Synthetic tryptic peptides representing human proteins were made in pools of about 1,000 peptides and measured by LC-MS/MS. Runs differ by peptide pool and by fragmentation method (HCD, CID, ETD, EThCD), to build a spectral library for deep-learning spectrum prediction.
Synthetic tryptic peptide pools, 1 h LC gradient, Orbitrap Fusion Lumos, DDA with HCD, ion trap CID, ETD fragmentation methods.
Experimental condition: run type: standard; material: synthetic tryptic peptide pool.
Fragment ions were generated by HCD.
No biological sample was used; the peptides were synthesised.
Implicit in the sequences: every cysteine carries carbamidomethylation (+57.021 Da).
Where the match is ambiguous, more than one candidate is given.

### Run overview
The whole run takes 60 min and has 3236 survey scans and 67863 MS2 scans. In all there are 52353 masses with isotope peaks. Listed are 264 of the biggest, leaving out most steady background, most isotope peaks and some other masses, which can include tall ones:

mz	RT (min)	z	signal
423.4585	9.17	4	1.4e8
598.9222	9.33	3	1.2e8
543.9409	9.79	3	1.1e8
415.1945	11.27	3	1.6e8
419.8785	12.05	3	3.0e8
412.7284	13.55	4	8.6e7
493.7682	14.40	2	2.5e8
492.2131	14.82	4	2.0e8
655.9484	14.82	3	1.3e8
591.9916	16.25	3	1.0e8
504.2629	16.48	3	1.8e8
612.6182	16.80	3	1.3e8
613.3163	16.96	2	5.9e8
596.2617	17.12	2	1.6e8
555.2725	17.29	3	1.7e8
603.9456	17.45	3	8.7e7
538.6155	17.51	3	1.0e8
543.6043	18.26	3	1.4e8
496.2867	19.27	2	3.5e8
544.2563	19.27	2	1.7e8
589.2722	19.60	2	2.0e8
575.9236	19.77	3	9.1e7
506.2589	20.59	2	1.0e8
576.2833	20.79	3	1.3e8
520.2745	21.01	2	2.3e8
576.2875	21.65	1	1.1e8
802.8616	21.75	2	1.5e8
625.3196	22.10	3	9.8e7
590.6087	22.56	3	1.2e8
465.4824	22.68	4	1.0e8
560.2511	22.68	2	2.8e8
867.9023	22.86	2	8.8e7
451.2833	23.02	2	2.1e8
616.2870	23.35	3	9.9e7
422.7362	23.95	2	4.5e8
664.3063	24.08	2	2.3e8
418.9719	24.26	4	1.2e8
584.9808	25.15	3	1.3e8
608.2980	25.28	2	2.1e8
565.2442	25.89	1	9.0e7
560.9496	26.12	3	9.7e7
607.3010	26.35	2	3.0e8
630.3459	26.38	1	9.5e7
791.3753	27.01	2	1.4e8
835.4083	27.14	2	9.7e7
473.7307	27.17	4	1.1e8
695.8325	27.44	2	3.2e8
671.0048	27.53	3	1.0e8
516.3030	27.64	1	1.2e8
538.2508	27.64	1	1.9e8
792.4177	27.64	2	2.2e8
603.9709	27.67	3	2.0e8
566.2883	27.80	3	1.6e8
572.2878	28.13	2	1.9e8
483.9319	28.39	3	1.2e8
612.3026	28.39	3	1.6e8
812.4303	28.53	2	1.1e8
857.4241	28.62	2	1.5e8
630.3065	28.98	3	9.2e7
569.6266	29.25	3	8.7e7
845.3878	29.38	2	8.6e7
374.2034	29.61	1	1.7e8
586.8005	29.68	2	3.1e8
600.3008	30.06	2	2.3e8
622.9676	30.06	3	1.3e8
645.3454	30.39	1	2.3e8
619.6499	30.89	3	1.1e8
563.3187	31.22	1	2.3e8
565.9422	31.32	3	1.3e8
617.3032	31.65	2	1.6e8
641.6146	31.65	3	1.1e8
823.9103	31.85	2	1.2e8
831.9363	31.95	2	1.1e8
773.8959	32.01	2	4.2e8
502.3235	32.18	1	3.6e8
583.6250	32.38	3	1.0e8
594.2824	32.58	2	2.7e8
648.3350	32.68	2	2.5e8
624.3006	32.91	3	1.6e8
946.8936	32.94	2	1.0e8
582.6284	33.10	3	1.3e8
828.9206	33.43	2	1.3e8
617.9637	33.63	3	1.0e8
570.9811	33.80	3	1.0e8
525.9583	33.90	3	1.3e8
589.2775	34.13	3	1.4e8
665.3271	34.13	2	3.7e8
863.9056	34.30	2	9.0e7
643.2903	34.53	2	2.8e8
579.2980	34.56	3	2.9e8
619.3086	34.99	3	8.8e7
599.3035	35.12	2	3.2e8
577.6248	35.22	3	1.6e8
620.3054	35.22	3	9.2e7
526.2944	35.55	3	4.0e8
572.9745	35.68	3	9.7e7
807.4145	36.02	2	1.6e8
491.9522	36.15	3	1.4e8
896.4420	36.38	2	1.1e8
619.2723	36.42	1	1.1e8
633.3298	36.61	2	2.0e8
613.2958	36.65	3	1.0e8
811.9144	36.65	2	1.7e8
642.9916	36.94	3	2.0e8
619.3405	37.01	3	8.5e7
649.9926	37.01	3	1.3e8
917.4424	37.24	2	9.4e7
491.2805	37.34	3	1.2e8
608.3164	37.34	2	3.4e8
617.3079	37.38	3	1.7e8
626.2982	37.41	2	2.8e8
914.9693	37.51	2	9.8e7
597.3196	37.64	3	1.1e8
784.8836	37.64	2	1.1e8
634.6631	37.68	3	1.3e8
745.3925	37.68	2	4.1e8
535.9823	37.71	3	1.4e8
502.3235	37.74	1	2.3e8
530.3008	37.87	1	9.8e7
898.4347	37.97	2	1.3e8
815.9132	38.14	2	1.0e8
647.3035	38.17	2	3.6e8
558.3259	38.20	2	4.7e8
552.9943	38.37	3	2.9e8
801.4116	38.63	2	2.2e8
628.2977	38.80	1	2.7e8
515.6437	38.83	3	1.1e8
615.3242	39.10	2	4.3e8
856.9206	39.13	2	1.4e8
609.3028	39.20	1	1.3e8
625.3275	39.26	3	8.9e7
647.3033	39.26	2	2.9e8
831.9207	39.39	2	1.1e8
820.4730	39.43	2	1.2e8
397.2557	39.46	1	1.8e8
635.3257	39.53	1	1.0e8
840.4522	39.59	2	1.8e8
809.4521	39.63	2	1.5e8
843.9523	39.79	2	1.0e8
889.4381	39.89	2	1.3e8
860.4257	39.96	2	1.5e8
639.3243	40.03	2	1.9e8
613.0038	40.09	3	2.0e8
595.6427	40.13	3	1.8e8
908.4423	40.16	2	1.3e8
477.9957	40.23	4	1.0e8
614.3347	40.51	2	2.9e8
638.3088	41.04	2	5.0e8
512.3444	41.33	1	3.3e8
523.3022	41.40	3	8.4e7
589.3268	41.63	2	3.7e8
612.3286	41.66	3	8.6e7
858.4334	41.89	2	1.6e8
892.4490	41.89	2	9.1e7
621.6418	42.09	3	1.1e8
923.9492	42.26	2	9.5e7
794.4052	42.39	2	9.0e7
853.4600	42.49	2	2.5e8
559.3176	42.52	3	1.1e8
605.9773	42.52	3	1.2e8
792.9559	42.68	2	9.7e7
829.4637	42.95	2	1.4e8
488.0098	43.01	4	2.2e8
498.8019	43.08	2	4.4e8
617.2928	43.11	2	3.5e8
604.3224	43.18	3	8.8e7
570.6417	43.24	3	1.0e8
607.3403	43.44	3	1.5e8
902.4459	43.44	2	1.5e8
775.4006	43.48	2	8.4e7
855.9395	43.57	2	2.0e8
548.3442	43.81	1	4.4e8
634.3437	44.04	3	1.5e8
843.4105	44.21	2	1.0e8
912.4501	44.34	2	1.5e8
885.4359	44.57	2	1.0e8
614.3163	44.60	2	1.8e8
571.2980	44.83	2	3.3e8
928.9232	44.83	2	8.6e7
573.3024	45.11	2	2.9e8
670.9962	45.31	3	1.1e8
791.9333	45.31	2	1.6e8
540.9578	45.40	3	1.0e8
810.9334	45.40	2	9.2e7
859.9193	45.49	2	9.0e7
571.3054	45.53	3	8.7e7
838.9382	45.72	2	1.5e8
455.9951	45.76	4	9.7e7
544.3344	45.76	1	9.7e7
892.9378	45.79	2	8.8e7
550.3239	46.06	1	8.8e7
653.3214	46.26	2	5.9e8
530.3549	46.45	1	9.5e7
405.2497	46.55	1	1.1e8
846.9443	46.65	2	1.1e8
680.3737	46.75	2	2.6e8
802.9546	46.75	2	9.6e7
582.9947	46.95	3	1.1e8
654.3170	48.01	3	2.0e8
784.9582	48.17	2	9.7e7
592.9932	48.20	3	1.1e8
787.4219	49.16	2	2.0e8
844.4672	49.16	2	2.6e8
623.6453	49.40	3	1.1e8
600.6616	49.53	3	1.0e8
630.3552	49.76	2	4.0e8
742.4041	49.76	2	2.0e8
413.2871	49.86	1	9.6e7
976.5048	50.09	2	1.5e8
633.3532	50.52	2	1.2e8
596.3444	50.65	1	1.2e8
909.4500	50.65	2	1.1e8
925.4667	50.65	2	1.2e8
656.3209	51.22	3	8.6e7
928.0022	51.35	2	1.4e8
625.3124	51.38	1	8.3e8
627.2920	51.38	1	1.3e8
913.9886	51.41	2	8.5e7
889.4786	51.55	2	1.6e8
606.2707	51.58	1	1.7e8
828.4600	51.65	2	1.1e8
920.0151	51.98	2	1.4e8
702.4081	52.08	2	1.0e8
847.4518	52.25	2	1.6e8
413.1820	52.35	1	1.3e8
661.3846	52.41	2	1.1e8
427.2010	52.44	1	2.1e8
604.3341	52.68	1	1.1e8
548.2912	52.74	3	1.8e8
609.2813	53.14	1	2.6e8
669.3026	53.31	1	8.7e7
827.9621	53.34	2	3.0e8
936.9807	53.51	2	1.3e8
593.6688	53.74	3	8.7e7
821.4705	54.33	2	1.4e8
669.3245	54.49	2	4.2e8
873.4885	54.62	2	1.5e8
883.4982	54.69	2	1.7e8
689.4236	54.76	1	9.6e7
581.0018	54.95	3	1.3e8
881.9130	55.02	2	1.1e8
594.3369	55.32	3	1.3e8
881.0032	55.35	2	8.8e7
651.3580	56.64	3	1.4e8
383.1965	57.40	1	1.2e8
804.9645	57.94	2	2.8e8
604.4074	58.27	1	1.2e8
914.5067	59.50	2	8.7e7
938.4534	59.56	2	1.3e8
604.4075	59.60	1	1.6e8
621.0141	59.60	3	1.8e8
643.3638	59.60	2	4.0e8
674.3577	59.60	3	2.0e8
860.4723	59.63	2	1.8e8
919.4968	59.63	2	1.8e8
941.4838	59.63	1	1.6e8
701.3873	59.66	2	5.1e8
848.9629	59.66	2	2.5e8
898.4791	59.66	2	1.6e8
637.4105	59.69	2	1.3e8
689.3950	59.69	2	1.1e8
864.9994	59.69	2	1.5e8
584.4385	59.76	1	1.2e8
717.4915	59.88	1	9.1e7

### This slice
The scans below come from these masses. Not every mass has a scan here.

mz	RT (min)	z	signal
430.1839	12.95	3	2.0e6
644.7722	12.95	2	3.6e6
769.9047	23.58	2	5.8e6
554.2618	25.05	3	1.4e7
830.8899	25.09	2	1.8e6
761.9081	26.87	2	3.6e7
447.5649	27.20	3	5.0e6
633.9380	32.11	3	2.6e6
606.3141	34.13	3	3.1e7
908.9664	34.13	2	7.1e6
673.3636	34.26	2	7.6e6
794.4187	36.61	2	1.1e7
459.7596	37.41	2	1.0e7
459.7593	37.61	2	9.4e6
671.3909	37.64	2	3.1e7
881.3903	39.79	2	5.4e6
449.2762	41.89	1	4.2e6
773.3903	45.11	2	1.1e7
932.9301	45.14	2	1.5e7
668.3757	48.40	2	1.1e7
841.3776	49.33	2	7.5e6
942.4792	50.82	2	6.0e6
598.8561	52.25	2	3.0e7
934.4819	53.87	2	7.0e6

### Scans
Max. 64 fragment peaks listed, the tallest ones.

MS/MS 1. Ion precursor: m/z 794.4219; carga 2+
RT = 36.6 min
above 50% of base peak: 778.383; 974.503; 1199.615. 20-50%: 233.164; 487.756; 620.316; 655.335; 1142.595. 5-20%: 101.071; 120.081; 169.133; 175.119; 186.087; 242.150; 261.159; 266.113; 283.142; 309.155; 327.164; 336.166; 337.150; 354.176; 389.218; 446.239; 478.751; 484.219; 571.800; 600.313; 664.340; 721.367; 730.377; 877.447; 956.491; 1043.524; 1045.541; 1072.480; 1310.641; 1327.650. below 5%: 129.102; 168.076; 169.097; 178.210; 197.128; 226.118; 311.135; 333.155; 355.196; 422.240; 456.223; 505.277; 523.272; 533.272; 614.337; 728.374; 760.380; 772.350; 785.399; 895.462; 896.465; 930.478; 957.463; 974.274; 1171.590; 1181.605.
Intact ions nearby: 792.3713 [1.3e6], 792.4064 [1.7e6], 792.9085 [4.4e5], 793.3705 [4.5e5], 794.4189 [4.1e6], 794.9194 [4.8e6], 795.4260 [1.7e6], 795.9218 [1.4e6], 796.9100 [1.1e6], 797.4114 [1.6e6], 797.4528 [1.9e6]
Rank 1: FLQGPAPVGTPSFNR
Estimated confidence: fairly confident, 90%
Labelled peaks:
imm(Q) 101.071
imm(F) 120.081
internal PA 169.097
internal PV-CO 169.133
y1+ 175.119
internal QG 186.087
internal PV 197.128
internal GPA 226.118
a2+ 233.164
internal LQ 242.150
b2+ 261.159
internal QGP 283.142
internal QGPA 354.176
internal PVGT 355.196
b3+ 389.218
internal PAPVG 422.240
b4+ 446.239
y9-H2O++ 478.751
y9++ 487.756
y11++ 571.800
y12++ 600.313
y5+ 620.316
y13-H2O++ 655.335
y13++ 664.340
y6+ 721.367
y7+ 778.383
y8+ 877.447
y9-H2O+ 956.491
y9+ 974.503
y10+ 1045.541
y11+ 1142.595
y12-H2O+ 1181.605
y12+ 1199.615
y13-NH3+ 1310.641

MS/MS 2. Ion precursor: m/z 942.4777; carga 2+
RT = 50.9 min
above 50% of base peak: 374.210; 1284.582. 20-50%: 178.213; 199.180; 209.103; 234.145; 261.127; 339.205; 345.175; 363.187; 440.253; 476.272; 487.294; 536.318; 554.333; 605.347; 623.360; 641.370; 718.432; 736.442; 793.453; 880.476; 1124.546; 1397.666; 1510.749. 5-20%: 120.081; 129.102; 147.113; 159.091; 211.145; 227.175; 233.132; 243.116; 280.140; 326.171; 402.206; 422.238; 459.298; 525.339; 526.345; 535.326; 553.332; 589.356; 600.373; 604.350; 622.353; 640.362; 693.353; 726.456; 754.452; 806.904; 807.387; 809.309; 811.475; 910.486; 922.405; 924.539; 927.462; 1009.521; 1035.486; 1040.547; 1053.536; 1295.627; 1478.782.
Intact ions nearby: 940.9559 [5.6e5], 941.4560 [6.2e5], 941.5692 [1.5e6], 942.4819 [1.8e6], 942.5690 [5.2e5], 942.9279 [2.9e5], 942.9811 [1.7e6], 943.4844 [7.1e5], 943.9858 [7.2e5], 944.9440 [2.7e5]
Rank 1: ILM[Oxidation]LLCDESGFLIESK
Estimated confidence: confident, 99%
Labelled peaks:
imm(F) 120.081
y1-H2O+ 129.102
y1+ 147.113
a2+ 199.180
b2+ 227.175
internal LM[Oxidation]-CO 233.132
y2+ 234.145
internal LM[Oxidation] 261.127
y3-H2O+ 345.175
y3+ 363.187
b3+ 374.210
a4+ 459.298
y4+ 476.272
b4+ 487.294
y5+ 589.356
b5+ 600.373
y7+ 793.453
y8+ 880.476
precursor-CH4SO++ 910.486
y9+ 1009.521
y10+ 1124.546
y11+ 1284.582
y12+ 1397.666
y13+ 1510.749

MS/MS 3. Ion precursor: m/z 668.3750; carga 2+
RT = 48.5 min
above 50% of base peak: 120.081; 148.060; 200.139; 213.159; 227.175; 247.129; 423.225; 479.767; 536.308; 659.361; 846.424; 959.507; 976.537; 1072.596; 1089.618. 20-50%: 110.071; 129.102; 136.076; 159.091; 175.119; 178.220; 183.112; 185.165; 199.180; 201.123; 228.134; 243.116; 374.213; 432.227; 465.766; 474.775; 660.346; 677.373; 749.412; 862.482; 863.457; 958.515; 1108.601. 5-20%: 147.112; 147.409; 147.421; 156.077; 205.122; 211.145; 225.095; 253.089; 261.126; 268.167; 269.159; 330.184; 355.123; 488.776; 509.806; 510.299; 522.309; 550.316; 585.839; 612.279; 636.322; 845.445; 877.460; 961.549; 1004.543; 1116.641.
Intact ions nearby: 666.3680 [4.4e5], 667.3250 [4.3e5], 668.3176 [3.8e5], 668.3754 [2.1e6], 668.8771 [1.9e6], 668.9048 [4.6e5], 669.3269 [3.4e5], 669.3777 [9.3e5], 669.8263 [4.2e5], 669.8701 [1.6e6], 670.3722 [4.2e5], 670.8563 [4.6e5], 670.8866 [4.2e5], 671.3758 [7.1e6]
Rank 1: QVAQLHWILVE
Estimated confidence: confident, 99%
Labelled peaks:
imm(H) 110.071
y1+ 148.060
imm(W) 159.091
internal LV-CO 185.165
internal IL-CO 199.180
a2+ 200.139
internal LV 213.159
internal IL 227.175
b2+ 228.134
y2+ 247.129
b6-H2O++ 330.184
b7-H2O++ 423.225
b7++ 432.227
b8-H2O++ 479.767
b8++ 488.776
b5-H2O+ 522.309
b9-H2O++ 536.308
internal LHWI 550.316
b10-H2O++ 585.839
b6-NH3+ 660.346
b6+ 677.373
b7-H2O+ 845.445
b7-NH3+ 846.424
b7+ 863.457
b8-H2O+ 958.515
b8-NH3+ 959.507
b8+ 976.537
b9-NH3+ 1072.596
b9+ 1089.618
y9+ 1108.601

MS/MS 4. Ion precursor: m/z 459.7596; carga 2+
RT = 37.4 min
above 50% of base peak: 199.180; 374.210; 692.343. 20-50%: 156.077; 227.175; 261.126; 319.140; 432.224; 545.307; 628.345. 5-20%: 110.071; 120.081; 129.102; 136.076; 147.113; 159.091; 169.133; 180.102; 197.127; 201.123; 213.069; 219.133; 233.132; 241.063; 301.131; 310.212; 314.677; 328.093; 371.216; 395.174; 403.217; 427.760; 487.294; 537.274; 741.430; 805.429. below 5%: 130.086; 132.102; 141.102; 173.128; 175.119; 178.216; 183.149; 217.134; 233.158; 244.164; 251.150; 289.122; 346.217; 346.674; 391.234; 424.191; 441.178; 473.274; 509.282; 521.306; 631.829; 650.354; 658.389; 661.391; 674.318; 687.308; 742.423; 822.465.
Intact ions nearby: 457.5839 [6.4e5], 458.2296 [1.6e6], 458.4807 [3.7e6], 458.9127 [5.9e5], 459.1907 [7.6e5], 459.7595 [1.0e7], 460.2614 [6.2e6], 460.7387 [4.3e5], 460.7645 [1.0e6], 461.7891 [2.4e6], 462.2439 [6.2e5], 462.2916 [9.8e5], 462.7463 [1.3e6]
Rank 1: IIM[Oxidation]ILYH
Estimated confidence: confident, 99%
Labelled peaks:
imm(H) 110.071
imm(Y) 136.076
y1+ 156.077
a2+ 199.180
b2+ 227.175
internal IM[Oxidation]-CO 233.132
internal IM[Oxidation] 261.126
y2-H2O+ 301.131
b3-CH4SO+ 310.212
y5-CH4SO++ 314.677
y2+ 319.140
a3+ 346.217
y5++ 346.674
y6-CH4SO++ 371.216
b3+ 374.210
y6++ 403.217
precursor-CH4SO++ 427.760
y3+ 432.224
b4+ 487.294
internal M[Oxidation]ILY 537.274
y4+ 545.307
y5-CH4SO+ 628.345
y5+ 692.343
y6-CH4SO+ 741.430
y6-CH4SO+ iso1 742.423
y6+ 805.429

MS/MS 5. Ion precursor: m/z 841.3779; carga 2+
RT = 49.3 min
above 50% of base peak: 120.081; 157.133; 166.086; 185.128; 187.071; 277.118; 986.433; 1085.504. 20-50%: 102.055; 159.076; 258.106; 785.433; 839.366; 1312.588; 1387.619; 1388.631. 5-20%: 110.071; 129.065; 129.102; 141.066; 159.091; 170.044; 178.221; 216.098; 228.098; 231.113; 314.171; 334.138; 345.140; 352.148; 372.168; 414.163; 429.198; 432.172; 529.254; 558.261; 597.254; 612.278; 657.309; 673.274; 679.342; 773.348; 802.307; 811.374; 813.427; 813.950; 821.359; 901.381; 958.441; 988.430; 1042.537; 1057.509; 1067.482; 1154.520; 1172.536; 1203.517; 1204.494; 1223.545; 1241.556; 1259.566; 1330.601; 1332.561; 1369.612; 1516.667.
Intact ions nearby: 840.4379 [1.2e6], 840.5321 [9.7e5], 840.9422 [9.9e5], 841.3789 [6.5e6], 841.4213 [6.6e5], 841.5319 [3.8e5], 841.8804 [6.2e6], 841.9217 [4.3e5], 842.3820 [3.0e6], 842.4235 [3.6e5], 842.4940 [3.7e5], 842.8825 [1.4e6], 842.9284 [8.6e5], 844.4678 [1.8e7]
Rank 1: AIEDWSHFVSSAGEF
Estimated confidence: confident, 99%
Labelled peaks:
imm(E) 102.055
imm(H) 110.071
imm(F) 120.081
internal AG 129.065
internal SA-H2O 141.066
a2+ 157.133
internal SA 159.076
imm(W) 159.091
y1+ 166.086
b2+ 185.128
internal GE 187.071
internal SAG 216.098
internal AGE 258.106
y2-H2O+ 277.118
b3+ 314.171
y3-H2O+ 334.138
internal SAGE 345.140
y3+ 352.148
internal SHF 372.168
b4+ 429.198
y6+ 597.254
a7+ 811.374
b7-H2O+ 821.359
b7+ 839.366
a8+ 958.441
b8+ 986.433
a9+ 1057.509
y10+ 1067.482
b9+ 1085.504
b10-H2O+ 1154.520
b10+ 1172.536
b11-H2O+ 1241.556
b11+ 1259.566
b12-H2O+ 1312.588
b12+ 1330.601
b13-H2O+ 1369.612
b13+ 1387.619
b13+ iso1 1388.631
b14+ 1516.667

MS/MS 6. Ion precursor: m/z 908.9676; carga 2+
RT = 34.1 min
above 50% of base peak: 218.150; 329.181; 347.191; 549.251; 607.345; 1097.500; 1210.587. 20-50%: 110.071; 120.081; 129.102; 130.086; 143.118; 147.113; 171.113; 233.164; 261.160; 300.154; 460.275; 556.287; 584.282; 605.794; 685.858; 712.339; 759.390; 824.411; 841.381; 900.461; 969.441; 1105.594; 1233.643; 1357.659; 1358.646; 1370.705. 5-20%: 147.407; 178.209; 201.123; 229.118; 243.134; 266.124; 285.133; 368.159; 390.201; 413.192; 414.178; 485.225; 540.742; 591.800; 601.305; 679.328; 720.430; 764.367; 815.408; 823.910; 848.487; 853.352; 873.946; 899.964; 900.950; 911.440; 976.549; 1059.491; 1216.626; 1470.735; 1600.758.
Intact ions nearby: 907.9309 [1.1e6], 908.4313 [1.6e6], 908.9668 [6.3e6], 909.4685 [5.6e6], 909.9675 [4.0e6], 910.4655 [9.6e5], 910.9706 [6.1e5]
Rank 1: AVEFHQEQQIFIEAK
Estimated confidence: confident, 99%
Labelled peaks:
imm(H) 110.071
imm(F) 120.081
y1-H2O+ 129.102
y1-NH3+ 130.086
a2+ 143.118
y1+ 147.113
b2+ 171.113
y2-NH3+ 201.123
y2+ 218.150
internal VE 229.118
internal IF-CO 233.164
internal IE 243.134
internal IF 261.160
internal HQ 266.124
internal FH 285.133
b3+ 300.154
y3-H2O+ 329.181
y3+ 347.191
internal FIE 390.201
internal FHQ 413.192
internal EFH 414.178
y4+ 460.275
b8++ 485.225
b9-NH3++ 540.742
b9++ 549.251
a5+ 556.287
b5+ 584.282
b10++ 605.794
y5+ 607.345
b11++ 679.328
y11++ 685.858
b6+ 712.339
y6+ 720.430
y12++ 759.390
y13++ 823.910
y13++ iso1 824.411
b7+ 841.381
y7+ 848.487
precursor-H2O++ 899.964
precursor-H2O++ iso1 900.461
precursor-H2O++ iso2 900.950
b8+ 969.441
y8+ 976.549
b9+ 1097.500
y9+ 1105.594
b10+ 1210.587
y10-NH3+ 1216.626
y10+ 1233.643
b11+ 1357.659
b11+ iso1 1358.646
y11+ 1370.705
b12+ 1470.735

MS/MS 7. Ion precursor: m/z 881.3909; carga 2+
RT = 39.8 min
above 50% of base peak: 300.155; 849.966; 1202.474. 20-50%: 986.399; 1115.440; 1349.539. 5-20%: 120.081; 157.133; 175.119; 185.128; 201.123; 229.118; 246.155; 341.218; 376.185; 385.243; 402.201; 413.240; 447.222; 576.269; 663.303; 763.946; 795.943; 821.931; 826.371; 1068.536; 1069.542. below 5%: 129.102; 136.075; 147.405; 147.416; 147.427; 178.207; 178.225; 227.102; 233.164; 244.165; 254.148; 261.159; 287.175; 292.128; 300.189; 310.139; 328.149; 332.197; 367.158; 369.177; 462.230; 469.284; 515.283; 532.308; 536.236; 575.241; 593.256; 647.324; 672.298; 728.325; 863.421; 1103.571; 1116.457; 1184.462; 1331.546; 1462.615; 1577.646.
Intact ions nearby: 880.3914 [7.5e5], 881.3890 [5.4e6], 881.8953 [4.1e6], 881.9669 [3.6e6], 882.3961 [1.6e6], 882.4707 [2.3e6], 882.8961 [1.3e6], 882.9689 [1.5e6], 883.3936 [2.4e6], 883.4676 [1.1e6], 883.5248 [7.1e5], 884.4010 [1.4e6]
Rank 1: ALDLFSECYSNSEAR
Estimated confidence: confident, 99%
Labelled peaks:
imm(F) 120.081
imm(Y) 136.075
a2+ 157.133
y1+ 175.119
b2+ 185.128
internal LD-CO 201.123
internal LD 229.118
internal LF-CO 233.164
y2+ 246.155
internal LF 261.159
b3+ 300.155
internal DLF 376.185
a4+ 385.243
b4+ 413.240
y4+ 462.230
y5+ 576.269
y6+ 663.303
y7+ 826.371
y8+ 986.399
y9+ 1115.440
y9+ iso1 1116.457
y10-H2O+ 1184.462
y10+ 1202.474
y11+ 1349.539
y12+ 1462.615
y13+ 1577.646

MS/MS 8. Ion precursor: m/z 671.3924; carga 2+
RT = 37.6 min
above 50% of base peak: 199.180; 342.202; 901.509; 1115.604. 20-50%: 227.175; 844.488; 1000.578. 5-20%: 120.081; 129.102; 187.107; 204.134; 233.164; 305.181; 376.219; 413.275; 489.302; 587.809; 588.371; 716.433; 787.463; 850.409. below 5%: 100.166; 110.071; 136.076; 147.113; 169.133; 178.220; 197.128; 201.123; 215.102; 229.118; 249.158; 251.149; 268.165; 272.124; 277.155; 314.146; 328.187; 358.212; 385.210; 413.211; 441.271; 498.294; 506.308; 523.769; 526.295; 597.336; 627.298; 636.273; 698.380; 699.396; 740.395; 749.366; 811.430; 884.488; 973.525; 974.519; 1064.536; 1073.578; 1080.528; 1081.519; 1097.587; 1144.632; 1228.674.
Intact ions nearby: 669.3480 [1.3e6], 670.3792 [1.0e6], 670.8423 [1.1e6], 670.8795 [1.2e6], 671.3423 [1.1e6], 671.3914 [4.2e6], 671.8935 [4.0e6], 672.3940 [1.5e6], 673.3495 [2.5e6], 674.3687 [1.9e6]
Rank 1: LLDVGGAQVLATGK
Estimated confidence: confident, 99%
Labelled peaks:
y1-H2O+ 129.102
y1+ 147.113
y2-NH3+ 187.107
a2+ 199.180
internal LD-CO 201.123
y2+ 204.134
internal DV 215.102
b2+ 227.175
internal LD 229.118
internal DVG 272.124
y3+ 305.181
internal GGAQ 314.146
internal LDV 328.187
b3+ 342.202
y4-H2O+ 358.212
y4+ 376.219
internal LDVG 385.210
a4+ 413.275
b4+ 441.271
y5+ 489.302
b5+ 498.294
y6+ 588.371
y7-NH3+ 699.396
y7+ 716.433
y8+ 787.463
y9+ 844.488
y10-NH3+ 884.488
y10+ 901.509
y11+ 1000.578
y12-H2O+ 1097.587
y12+ 1115.604

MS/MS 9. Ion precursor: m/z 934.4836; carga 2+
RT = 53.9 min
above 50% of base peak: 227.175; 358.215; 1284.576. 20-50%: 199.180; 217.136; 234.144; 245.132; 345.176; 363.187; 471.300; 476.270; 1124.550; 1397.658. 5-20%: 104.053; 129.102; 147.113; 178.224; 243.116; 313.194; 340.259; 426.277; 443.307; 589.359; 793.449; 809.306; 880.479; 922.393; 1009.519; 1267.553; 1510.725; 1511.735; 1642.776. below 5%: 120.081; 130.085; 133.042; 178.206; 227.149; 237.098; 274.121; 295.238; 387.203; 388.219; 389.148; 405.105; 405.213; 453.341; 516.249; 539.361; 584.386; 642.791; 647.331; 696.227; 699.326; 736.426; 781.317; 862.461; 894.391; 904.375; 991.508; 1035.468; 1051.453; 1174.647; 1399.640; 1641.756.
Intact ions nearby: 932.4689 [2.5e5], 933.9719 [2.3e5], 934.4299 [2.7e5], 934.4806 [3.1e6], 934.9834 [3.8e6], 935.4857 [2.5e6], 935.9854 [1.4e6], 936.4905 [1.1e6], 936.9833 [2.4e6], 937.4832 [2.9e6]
Against scan 2, this peptide measures about 15.99 Da lighter. Shared peaks include scan 2's y5+, y7+, y8+, y9+, y10+, y11+, y12+ and y13+. Shifted by that mass: scan 2's b3+ to 358.215, b4+ to 471.300, b5+ to 584.386.
Rank 1: ILMLLCDESGFLIESK
Estimated confidence: confident, 99%
Labelled peaks:
imm(M) 104.053
imm(F) 120.081
y1-H2O+ 129.102
y1-NH3+ 130.085
imm(C(cam)) 133.042
y1+ 147.113
a2+ 199.180
internal LM-CO 217.136
b2+ 227.175
y2+ 234.144
internal LM 245.132
internal LC 274.121
y3-H2O+ 345.176
b3+ 358.215
y3+ 363.187
internal LLC 387.203
internal LCD 389.148
internal CDE 405.105
internal SGFL 405.213
a4+ 443.307
b4+ 471.300
y4+ 476.270
b5+ 584.386
y5+ 589.359
y11++ 642.791
y12++ 699.326
y6+ 736.426
y7+ 793.449
y8-H2O+ 862.461
y8+ 880.479
y9-H2O+ 991.508
y9+ 1009.519
y10+ 1124.550
y11-NH3+ 1267.553
y11+ 1284.576
y12+ 1397.658
y13+ 1510.725
y13+ iso1 1511.735

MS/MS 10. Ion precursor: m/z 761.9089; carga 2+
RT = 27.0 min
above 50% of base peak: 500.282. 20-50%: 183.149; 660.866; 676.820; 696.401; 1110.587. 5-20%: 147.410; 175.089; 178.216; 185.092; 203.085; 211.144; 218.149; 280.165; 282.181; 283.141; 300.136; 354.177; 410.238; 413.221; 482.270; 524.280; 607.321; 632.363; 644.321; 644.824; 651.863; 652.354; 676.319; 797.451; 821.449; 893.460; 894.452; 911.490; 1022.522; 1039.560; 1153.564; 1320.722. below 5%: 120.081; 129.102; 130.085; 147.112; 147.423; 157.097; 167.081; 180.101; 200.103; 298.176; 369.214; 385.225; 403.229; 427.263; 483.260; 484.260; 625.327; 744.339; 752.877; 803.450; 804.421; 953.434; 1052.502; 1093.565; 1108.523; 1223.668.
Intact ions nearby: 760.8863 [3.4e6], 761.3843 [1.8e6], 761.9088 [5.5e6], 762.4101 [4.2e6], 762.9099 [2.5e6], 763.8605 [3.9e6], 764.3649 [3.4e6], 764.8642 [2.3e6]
Rank 1: MAPIAQNTPVPGQAK
Estimated confidence: confident, 99%
Labelled peaks:
y1-H2O+ 129.102
y1-NH3+ 130.085
y1+ 147.112
a2+ 175.089
internal PI-CO 183.149
internal AQ 200.103
b2+ 203.085
internal PI 211.144
y2+ 218.149
internal TPV-H2O 280.165
internal API 282.181
internal PGQ 283.141
internal TPV 298.176
b3+ 300.136
internal PGQA 354.177
a4+ 385.225
y4+ 403.229
internal PIAQ 410.238
b4+ 413.221
y5-NH3+ 483.260
b5+ 484.260
y5+ 500.282
internal PIAQN 524.280
internal PIAQNT 625.327
y13-H2O++ 651.863
y13-NH3++ 652.354
y13++ 660.866
y7+ 696.401
y8+ 797.451
y9+ 911.490
y10-NH3+ 1022.522
y10+ 1039.560
y11-NH3+ 1093.565
y11+ 1110.587
y12+ 1223.668
y13+ 1320.722

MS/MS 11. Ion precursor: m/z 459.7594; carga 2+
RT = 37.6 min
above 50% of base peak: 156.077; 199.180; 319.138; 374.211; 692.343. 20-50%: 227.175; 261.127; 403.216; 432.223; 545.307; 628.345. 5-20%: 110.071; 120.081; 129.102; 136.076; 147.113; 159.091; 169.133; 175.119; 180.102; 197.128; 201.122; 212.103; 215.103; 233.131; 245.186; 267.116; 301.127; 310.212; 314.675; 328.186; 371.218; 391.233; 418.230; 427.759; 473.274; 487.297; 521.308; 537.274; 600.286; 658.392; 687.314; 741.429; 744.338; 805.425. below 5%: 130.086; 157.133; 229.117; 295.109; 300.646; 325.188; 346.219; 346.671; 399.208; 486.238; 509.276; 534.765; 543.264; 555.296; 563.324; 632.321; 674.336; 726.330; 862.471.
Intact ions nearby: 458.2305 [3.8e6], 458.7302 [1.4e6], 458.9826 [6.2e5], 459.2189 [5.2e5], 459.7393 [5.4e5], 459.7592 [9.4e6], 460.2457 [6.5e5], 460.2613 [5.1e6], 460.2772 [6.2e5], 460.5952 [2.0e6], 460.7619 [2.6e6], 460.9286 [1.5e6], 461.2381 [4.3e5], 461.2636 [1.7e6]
The same precursor as scan 4 and at about the same time. Recurring here: that scan's y1+, y2+, y3+, y4+, y5+, y5++, y6+ and y6++.
Rank 1: IIM[Oxidation]ILYH
Estimated confidence: confident, 99%
Labelled peaks:
imm(H) 110.071
imm(Y) 136.076
y1+ 156.077
a2+ 199.180
b2+ 227.175
internal IM[Oxidation]-CO 233.131
internal IM[Oxidation] 261.127
y2-H2O+ 301.127
b3-CH4SO+ 310.212
y5-CH4SO++ 314.675
y2+ 319.138
a3+ 346.219
y5++ 346.671
y6-CH4SO++ 371.218
b3+ 374.211
y6++ 403.216
precursor-CH4SO++ 427.759
y3+ 432.223
b4+ 487.297
internal M[Oxidation]ILY 537.274
y4+ 545.307
y5-CH4SO+ 628.345
y5+ 692.343
y6-CH4SO+ 741.429
y6+ 805.425

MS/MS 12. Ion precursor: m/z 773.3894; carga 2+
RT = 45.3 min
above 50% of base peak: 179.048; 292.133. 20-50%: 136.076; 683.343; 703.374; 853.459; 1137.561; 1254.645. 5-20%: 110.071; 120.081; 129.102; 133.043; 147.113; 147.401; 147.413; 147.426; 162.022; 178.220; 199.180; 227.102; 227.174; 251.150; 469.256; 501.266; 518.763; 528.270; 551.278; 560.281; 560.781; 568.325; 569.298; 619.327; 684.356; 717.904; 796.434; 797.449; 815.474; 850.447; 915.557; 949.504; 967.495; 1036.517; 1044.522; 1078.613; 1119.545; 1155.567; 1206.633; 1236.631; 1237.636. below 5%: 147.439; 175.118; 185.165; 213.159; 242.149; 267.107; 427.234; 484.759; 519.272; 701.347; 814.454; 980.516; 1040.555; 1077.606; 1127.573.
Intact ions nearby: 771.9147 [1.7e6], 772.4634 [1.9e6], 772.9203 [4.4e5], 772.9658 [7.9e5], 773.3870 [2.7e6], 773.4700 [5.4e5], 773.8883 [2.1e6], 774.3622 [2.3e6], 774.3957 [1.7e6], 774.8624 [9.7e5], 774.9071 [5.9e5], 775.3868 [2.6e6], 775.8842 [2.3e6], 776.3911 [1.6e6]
Rank 1: HLAFVDLGNSTVIC
Estimated confidence: confident, 99%
Labelled peaks:
imm(H) 110.071
imm(F) 120.081
imm(C(cam)) 133.043
y1+ 179.048
internal VI-CO 185.165
internal VI 213.159
b2+ 251.150
y2+ 292.133
b8++ 427.234
b4+ 469.256
b10-H2O++ 518.763
b10-H2O++ iso1 519.272
b5+ 568.325
b6+ 683.343
b6+ iso1 684.356
b7+ 796.434
b7+ iso1 797.449
b8+ 853.459
b9+ 967.495
b10-H2O+ 1036.517
a11+ 1127.573
b11-H2O+ 1137.561
b11+ 1155.567
b12-H2O+ 1236.631
b12-H2O+ iso1 1237.636
b12+ 1254.645

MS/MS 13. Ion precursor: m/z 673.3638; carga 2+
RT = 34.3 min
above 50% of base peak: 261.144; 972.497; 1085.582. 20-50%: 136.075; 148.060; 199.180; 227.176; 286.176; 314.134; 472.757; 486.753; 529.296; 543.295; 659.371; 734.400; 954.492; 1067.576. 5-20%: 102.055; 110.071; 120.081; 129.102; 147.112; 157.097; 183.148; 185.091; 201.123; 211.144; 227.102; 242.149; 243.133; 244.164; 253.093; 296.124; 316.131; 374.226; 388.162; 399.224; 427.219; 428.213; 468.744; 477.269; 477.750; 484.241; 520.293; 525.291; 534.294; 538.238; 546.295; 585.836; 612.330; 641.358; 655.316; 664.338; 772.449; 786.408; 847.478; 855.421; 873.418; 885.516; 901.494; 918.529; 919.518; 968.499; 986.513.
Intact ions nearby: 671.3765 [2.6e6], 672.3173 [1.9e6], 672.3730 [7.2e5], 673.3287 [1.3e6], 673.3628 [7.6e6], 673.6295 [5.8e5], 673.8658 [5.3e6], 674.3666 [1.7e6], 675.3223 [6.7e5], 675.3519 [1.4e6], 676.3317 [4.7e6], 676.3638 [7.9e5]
Rank 1: SPELGKSSSVLLE
Estimated confidence: confident, 99%
Labelled peaks:
imm(E) 102.055
y1+ 148.060
a2+ 157.097
b2+ 185.091
internal LL-CO 199.180
internal PE 227.102
internal LL 227.176
y2-H2O+ 243.133
y2+ 261.144
b3-H2O+ 296.124
b3+ 314.134
y3+ 374.226
a4+ 399.224
b4+ 427.219
b9-H2O++ 428.213
b10-H2O++ 477.750
b5+ 484.241
b10++ 486.753
b11-H2O++ 534.294
b11++ 543.295
b6+ 612.330
y7+ 734.400
b8+ 786.408
b9-H2O+ 855.421
b9+ 873.418
y9-H2O+ 901.494
y9+ 919.518
b10-H2O+ 954.492
b10+ 972.497
b11-H2O+ 1067.576
b11+ 1085.582

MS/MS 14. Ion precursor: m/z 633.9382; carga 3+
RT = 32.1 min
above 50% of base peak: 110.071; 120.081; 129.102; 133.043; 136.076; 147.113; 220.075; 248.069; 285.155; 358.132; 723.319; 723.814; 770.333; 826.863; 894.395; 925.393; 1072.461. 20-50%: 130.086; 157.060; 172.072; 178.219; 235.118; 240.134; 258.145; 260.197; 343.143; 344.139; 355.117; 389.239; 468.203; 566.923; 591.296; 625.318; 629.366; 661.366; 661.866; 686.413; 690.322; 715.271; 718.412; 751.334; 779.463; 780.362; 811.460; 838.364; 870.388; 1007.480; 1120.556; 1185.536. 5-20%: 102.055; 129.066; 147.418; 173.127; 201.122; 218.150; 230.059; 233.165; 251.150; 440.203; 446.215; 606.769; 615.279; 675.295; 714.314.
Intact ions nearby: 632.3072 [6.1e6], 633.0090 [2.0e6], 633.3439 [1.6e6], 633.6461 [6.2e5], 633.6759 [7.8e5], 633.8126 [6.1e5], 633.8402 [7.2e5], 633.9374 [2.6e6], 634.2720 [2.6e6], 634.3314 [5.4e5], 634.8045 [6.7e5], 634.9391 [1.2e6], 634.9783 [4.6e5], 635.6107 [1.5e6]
Rank 1: CSICGHLFSSCSDLEK
Estimated confidence: confident, 99%
Labelled peaks:
imm(E) 102.055
imm(H) 110.071
imm(F) 120.081
y1-H2O+ 129.102
y1-NH3+ 130.086
a1+ 133.043
y1+ 147.113
internal SI-CO 173.127
internal SI 201.122
a2+ 220.075
b2-H2O+ 230.059
b2+ 248.069
internal HL 251.150
y2-H2O+ 258.145
b3-H2O+ 343.143
internal CGH 355.117
b6++ 358.132
y3+ 389.239
internal ICGH 468.203
y5+ 591.296
y12++ 690.322
b6+ 715.271
y6+ 751.334
y13++ 770.333
y14++ 826.863
y7+ 838.364
y15++ 870.388
y8+ 925.393
y9+ 1072.461
y10+ 1185.536

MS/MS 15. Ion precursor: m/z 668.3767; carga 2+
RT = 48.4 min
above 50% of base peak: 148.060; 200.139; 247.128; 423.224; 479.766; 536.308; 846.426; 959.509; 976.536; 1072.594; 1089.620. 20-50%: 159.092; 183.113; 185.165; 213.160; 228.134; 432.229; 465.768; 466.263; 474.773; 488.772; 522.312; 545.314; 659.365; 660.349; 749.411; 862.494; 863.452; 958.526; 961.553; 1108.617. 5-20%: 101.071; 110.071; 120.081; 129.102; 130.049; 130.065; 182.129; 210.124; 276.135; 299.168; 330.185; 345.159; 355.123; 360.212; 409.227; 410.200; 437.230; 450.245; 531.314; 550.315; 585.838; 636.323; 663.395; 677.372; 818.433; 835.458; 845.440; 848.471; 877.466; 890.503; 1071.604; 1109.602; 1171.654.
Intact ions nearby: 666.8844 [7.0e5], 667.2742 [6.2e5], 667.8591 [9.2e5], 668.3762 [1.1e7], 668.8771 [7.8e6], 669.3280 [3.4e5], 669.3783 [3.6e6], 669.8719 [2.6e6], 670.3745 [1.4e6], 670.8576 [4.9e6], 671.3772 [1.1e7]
Same precursor as scan 3 and at about the same time. Recurring here: that scan's b7+, b7++, b8+, b8++, b9+, y1+, y2+ and y9+.
Rank 1: QVAQLHWILVE
Estimated confidence: confident, 99%
Labelled peaks:
a1+ 101.071
imm(H) 110.071
y1-H2O+ 130.049
y1+ 148.060
imm(W) 159.092
internal LV-CO 185.165
a2+ 200.139
b2-H2O+ 210.124
internal LV 213.160
b2+ 228.134
y2+ 247.128
b3+ 299.168
b6-H2O++ 330.185
y3+ 360.212
b4-NH3+ 410.200
b7-H2O++ 423.224
b7++ 432.229
internal LHW 437.230
internal AQLH 450.245
b8-H2O++ 479.766
b8++ 488.772
b9-H2O++ 536.308
b9++ 545.314
internal LHWI 550.315
b10-H2O++ 585.838
b6-NH3+ 660.349
b6+ 677.372
a7+ 835.458
b7-H2O+ 845.440
b7-NH3+ 846.426
b7+ 863.452
b8-H2O+ 958.526
b8-NH3+ 959.509
b8+ 976.536
b9-H2O+ 1071.604
b9-NH3+ 1072.594
b9+ 1089.620
y9+ 1108.617
y9+ iso1 1109.602
b10-NH3+ 1171.654

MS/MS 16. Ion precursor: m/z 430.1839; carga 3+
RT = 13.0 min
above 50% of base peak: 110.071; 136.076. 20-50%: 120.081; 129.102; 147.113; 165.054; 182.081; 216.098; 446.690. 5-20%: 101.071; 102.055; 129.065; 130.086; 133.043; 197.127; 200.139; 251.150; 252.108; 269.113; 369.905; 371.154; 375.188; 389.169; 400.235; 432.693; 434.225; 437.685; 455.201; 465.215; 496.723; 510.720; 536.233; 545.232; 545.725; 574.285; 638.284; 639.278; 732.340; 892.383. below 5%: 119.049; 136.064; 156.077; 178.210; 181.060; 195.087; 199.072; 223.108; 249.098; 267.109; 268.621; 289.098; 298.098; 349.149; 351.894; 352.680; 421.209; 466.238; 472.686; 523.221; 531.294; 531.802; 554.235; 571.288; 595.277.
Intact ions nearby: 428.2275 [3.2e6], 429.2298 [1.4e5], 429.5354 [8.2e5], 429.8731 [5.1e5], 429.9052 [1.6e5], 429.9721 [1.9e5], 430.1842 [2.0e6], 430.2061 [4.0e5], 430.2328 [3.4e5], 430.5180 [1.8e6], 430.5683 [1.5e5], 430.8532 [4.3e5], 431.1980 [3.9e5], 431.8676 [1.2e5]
Rank 1: TNIHEHCQSY
Estimated confidence: confident, 99%
Labelled peaks:
imm(Q) 101.071
imm(E) 102.055
imm(H) 110.071
imm(C(cam)) 133.043
imm(Y) 136.076
y1+ 182.081
b2-NH3+ 199.072
b2+ 216.098
internal HE-H2O 249.098
internal IH 251.150
internal HE 267.109
y2+ 269.113
internal CQ 289.098
internal HC 298.098
b7-H2O++ 437.685
b7++ 446.690
b4+ 466.238
b8++ 510.720
b9-H2O++ 545.232
b9-NH3++ 545.725
b9++ 554.235
b5+ 595.277
b6+ 732.340

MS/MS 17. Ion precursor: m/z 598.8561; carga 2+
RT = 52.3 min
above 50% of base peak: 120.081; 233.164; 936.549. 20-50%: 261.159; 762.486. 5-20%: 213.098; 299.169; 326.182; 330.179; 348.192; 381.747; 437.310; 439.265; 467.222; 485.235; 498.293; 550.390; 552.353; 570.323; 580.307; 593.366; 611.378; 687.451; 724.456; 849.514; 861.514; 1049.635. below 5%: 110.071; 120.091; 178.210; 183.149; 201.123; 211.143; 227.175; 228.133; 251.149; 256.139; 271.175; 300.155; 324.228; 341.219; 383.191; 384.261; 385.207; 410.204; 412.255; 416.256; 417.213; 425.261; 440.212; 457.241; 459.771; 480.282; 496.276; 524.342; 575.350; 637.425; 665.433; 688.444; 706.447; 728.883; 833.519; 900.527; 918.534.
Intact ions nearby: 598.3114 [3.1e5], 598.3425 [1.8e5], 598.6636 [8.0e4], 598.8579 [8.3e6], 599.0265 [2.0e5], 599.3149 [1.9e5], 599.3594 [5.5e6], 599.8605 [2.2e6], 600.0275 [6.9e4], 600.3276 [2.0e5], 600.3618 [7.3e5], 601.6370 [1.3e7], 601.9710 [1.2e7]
Rank 1: FLSSPLLILHG
Estimated confidence: confident, 99%
Labelled peaks:
imm(H) 110.071
imm(F) 120.081
internal PL-CO 183.149
internal LS 201.123
internal PL 211.143
y2+ 213.098
internal LL 227.175
a2+ 233.164
internal LH 251.149
b2+ 261.159
internal PLL 324.228
y3+ 326.182
b3-H2O+ 330.179
b3+ 348.192
y7++ 381.747
internal LSSP 385.207
y8-H2O++ 416.256
b4-H2O+ 417.213
y8++ 425.261
internal PLLI 437.310
y4+ 439.265
y9-H2O++ 459.771
internal PLLIL 550.390
y5+ 552.353
y6+ 665.433
internal PLLILH 687.451
internal PLLILH iso1 688.444
y7+ 762.486
y8+ 849.514
y9-H2O+ 918.534
y9+ 936.549
y10+ 1049.635

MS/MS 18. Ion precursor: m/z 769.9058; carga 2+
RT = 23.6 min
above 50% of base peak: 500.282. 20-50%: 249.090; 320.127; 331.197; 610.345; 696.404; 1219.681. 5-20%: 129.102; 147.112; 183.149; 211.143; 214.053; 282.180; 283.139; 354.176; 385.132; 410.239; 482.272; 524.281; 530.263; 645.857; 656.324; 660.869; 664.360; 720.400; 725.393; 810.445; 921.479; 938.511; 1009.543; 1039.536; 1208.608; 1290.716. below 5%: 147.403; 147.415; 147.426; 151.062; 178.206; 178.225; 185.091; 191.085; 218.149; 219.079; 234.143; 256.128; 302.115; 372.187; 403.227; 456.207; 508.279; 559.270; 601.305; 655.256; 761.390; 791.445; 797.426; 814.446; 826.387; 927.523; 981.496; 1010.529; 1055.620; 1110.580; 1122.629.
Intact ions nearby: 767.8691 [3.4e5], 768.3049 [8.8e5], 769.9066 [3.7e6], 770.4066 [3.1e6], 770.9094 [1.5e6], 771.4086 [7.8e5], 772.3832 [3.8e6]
Relative to scan 10, the neutral mass is about 15.99 Da heavier. Shared peaks include scan 10's y1+, y2+, y4+, y5+, y7+, y11+ and y13++. Moved by the same mass: scan 10's b2+ to 219.079.
Rank 1: M[Oxidation]APIAQNTPVPGQAK
Estimated confidence: confident, 99%
Labelled peaks:
y1-H2O+ 129.102
y1+ 147.112
a2+ 191.085
y2+ 218.149
b2+ 219.079
internal API 282.180
internal PGQ 283.139
internal PGQA 354.176
y4+ 403.227
internal PIAQ 410.239
y5+ 500.282
internal PIAQN 524.281
y13++ 660.869
y7+ 696.404
precursor-NH3++ 761.390
b8-NH3+ 826.387
b10+ 1039.536
y11+ 1110.580

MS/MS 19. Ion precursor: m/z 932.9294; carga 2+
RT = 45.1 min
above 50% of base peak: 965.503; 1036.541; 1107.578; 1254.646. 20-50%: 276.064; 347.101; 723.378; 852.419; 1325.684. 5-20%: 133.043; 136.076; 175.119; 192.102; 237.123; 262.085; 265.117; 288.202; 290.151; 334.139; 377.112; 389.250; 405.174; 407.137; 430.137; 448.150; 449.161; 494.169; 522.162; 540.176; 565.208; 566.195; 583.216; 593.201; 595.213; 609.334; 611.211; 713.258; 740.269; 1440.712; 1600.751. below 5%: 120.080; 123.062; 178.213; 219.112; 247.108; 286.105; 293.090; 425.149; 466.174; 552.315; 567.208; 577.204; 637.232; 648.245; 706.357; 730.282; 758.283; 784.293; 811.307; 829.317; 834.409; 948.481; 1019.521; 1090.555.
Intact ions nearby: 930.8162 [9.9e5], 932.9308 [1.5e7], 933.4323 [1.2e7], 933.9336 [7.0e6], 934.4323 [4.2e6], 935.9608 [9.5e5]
Rank 1: YTCDAFAALENGYTLR
Estimated confidence: confident, 99%
Labelled peaks:
imm(F) 120.080
imm(C(cam)) 133.043
imm(Y) 136.076
y1+ 175.119
internal AF 219.112
a2+ 237.123
b2-H2O+ 247.108
internal TC 262.085
b2+ 265.117
internal CD 276.064
y2+ 288.202
internal AFA 290.151
internal DAF 334.139
internal CDA 347.101
internal TCD 377.112
y3+ 389.250
internal DAFA 405.174
b3-H2O+ 407.137
b3+ 425.149
internal TCDA 448.150
internal TCDA iso1 449.161
internal CDAF 494.169
b4-H2O+ 522.162
b4+ 540.176
y4+ 552.315
a5+ 583.216
b5-H2O+ 593.201
y5+ 609.334
b5+ 611.211
y6-NH3+ 706.357
y6+ 723.378
a6+ 730.282
b6-H2O+ 740.269
b6+ 758.283
b7-H2O+ 811.307
b7+ 829.317
y7-H2O+ 834.409
y7+ 852.419
y8-NH3+ 948.481
y8+ 965.503
y9-NH3+ 1019.521
y9+ 1036.541
y10-NH3+ 1090.555
y10+ 1107.578
y11+ 1254.646
y12+ 1325.684
y13+ 1440.712
y14+ 1600.751

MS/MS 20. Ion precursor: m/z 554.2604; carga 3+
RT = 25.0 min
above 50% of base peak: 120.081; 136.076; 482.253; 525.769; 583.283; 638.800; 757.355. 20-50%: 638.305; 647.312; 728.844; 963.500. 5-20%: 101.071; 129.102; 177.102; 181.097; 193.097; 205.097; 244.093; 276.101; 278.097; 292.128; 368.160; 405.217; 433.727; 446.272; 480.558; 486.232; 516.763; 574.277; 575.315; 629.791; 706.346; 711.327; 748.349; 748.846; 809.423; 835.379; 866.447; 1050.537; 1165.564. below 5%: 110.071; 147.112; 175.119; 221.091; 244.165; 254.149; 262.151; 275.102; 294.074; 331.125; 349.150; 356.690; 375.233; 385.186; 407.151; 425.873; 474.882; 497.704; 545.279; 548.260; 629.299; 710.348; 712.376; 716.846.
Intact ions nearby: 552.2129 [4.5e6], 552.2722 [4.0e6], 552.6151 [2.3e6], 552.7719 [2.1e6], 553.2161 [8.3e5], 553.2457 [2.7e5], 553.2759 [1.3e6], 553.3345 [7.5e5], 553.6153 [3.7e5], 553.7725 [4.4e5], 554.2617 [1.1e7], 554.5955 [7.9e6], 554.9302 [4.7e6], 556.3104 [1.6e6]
Rank 1: FGYQDSPGPHEALSR
Estimated confidence: confident, 99%
Labelled peaks:
imm(Q) 101.071
imm(H) 110.071
imm(F) 120.081
imm(Y) 136.076
y1+ 175.119
a2+ 177.102
internal GY-CO 193.097
b2+ 205.097
internal GY 221.091
internal QD 244.093
y2+ 262.151
internal YQ 292.128
internal QDS 331.125
internal GYQ 349.150
y6++ 356.690
b3+ 368.160
y3+ 375.233
y7++ 405.217
internal YQD 407.151
y8++ 433.727
y4+ 446.272
y9++ 482.253
y13+++ 486.232
y10-H2O++ 516.763
y10++ 525.769
precursor-H2O+++ 548.260
y11-H2O++ 574.277
y5+ 575.315
y11++ 583.283
y12-H2O++ 638.305
y12-NH3++ 638.800
y12++ 647.312
y6+ 712.376
y13++ 728.844
y14-H2O++ 748.349
y14-NH3++ 748.846
y14++ 757.355
y7+ 809.423
y8+ 866.447
y9+ 963.500
y10+ 1050.537
y11+ 1165.564

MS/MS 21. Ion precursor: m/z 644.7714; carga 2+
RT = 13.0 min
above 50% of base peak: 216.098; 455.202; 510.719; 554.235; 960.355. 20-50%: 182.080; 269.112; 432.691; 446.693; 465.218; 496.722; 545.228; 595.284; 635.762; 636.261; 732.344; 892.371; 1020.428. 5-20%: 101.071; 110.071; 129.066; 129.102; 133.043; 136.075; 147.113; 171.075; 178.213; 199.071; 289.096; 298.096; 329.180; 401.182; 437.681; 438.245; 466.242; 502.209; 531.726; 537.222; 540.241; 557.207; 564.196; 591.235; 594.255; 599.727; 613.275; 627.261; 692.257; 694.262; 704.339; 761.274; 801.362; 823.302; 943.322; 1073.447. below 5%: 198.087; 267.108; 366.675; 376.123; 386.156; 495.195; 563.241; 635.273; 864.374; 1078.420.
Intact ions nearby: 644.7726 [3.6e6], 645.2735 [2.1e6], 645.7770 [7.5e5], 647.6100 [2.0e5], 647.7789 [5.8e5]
Same neutral mass as scan 16, in a different charge state and at about the same time. Shared peaks include that scan's b4+, b5+, b6+, b7++, b8++, b9++, y1+ and y2+.
Rank 1: TNIHEHCQSY
Estimated confidence: confident, 99%
Labelled peaks:
imm(Q) 101.071
imm(H) 110.071
imm(C(cam)) 133.043
imm(Y) 136.075
y1+ 182.080
b2-H2O+ 198.087
b2-NH3+ 199.071
b2+ 216.098
internal HE 267.108
y2+ 269.112
internal CQ 289.096
internal HC 298.096
b3+ 329.180
b6++ 366.675
internal CQS 376.123
b7-H2O++ 437.681
a4+ 438.245
b7++ 446.693
b4+ 466.242
b8-NH3++ 502.209
b8++ 510.719
y8++ 537.222
b9-H2O++ 545.228
b9++ 554.235
y4+ 557.207
internal HEHC 564.196
y9++ 594.255
b5+ 595.284
precursor-H2O++ 635.762
precursor-NH3++ 636.261
y5+ 694.262
a6+ 704.339
b6+ 732.344
y6+ 823.302
a7+ 864.374
b7+ 892.371
y7-NH3+ 943.322
y7+ 960.355
b8+ 1020.428
y8+ 1073.447

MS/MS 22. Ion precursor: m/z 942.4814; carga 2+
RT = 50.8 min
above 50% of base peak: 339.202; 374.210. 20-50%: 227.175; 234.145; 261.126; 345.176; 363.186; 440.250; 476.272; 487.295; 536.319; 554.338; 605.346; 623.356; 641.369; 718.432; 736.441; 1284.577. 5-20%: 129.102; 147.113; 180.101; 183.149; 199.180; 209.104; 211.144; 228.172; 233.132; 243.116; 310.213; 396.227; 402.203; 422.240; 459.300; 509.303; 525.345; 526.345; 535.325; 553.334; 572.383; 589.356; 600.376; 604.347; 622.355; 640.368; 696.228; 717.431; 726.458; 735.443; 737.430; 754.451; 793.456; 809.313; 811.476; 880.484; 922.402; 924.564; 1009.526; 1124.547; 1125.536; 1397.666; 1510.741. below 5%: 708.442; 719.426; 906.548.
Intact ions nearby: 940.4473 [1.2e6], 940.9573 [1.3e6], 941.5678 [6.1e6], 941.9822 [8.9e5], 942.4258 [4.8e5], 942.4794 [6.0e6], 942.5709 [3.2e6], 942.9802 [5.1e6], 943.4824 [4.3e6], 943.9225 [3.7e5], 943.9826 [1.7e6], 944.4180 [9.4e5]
Same precursor as scan 2 and at about the same time. The peaks in common include that scan's y5+, y7+, y8+, y9+, y10+, y11+, y12+ and y13+.
Rank 1: ILM[Oxidation]LLCDESGFLIESK
Estimated confidence: confident, 99%
Labelled peaks:
y1-H2O+ 129.102
y1+ 147.113
a2+ 199.180
b2+ 227.175
internal LM[Oxidation]-CO 233.132
y2+ 234.145
internal LM[Oxidation] 261.126
b3-CH4SO+ 310.213
y3-H2O+ 345.176
y3+ 363.186
b3+ 374.210
a4+ 459.300
y4+ 476.272
b4+ 487.295
a5+ 572.383
y5+ 589.356
b5+ 600.376
y7+ 793.456
y8+ 880.484
y9+ 1009.526
y10+ 1124.547
y10+ iso1 1125.536
y11+ 1284.577
y12+ 1397.666
y13+ 1510.741

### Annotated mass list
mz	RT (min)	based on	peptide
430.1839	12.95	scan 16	TNIHEHCQSY
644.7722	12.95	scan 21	TNIHEHCQSY
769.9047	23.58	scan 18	M[Oxidation]APIAQNTPVPGQAK
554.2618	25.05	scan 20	FGYQDSPGPHEALSR
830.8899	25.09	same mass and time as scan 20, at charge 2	FGYQDSPGPHEALSR
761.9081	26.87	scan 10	MAPIAQNTPVPGQAK
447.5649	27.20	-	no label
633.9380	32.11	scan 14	CSICGHLFSSCSDLEK
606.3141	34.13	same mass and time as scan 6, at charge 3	AVEFHQEQQIFIEAK
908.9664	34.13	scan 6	AVEFHQEQQIFIEAK
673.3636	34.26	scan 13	SPELGKSSSVLLE
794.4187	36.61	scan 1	FLQGPAPVGTPSFNR
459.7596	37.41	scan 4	IIM[Oxidation]ILYH
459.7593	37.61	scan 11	IIM[Oxidation]ILYH
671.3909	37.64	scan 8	LLDVGGAQVLATGK
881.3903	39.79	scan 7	ALDLFSECYSNSEAR
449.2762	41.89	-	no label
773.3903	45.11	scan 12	HLAFVDLGNSTVIC
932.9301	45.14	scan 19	YTCDAFAALENGYTLR
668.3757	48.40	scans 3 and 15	QVAQLHWILVE
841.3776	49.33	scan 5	AIEDWSHFVSSAGEF
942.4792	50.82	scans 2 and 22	ILM[Oxidation]LLCDESGFLIESK
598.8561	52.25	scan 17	FLSSPLLILHG
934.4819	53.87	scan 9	ILMLLCDESGFLIESK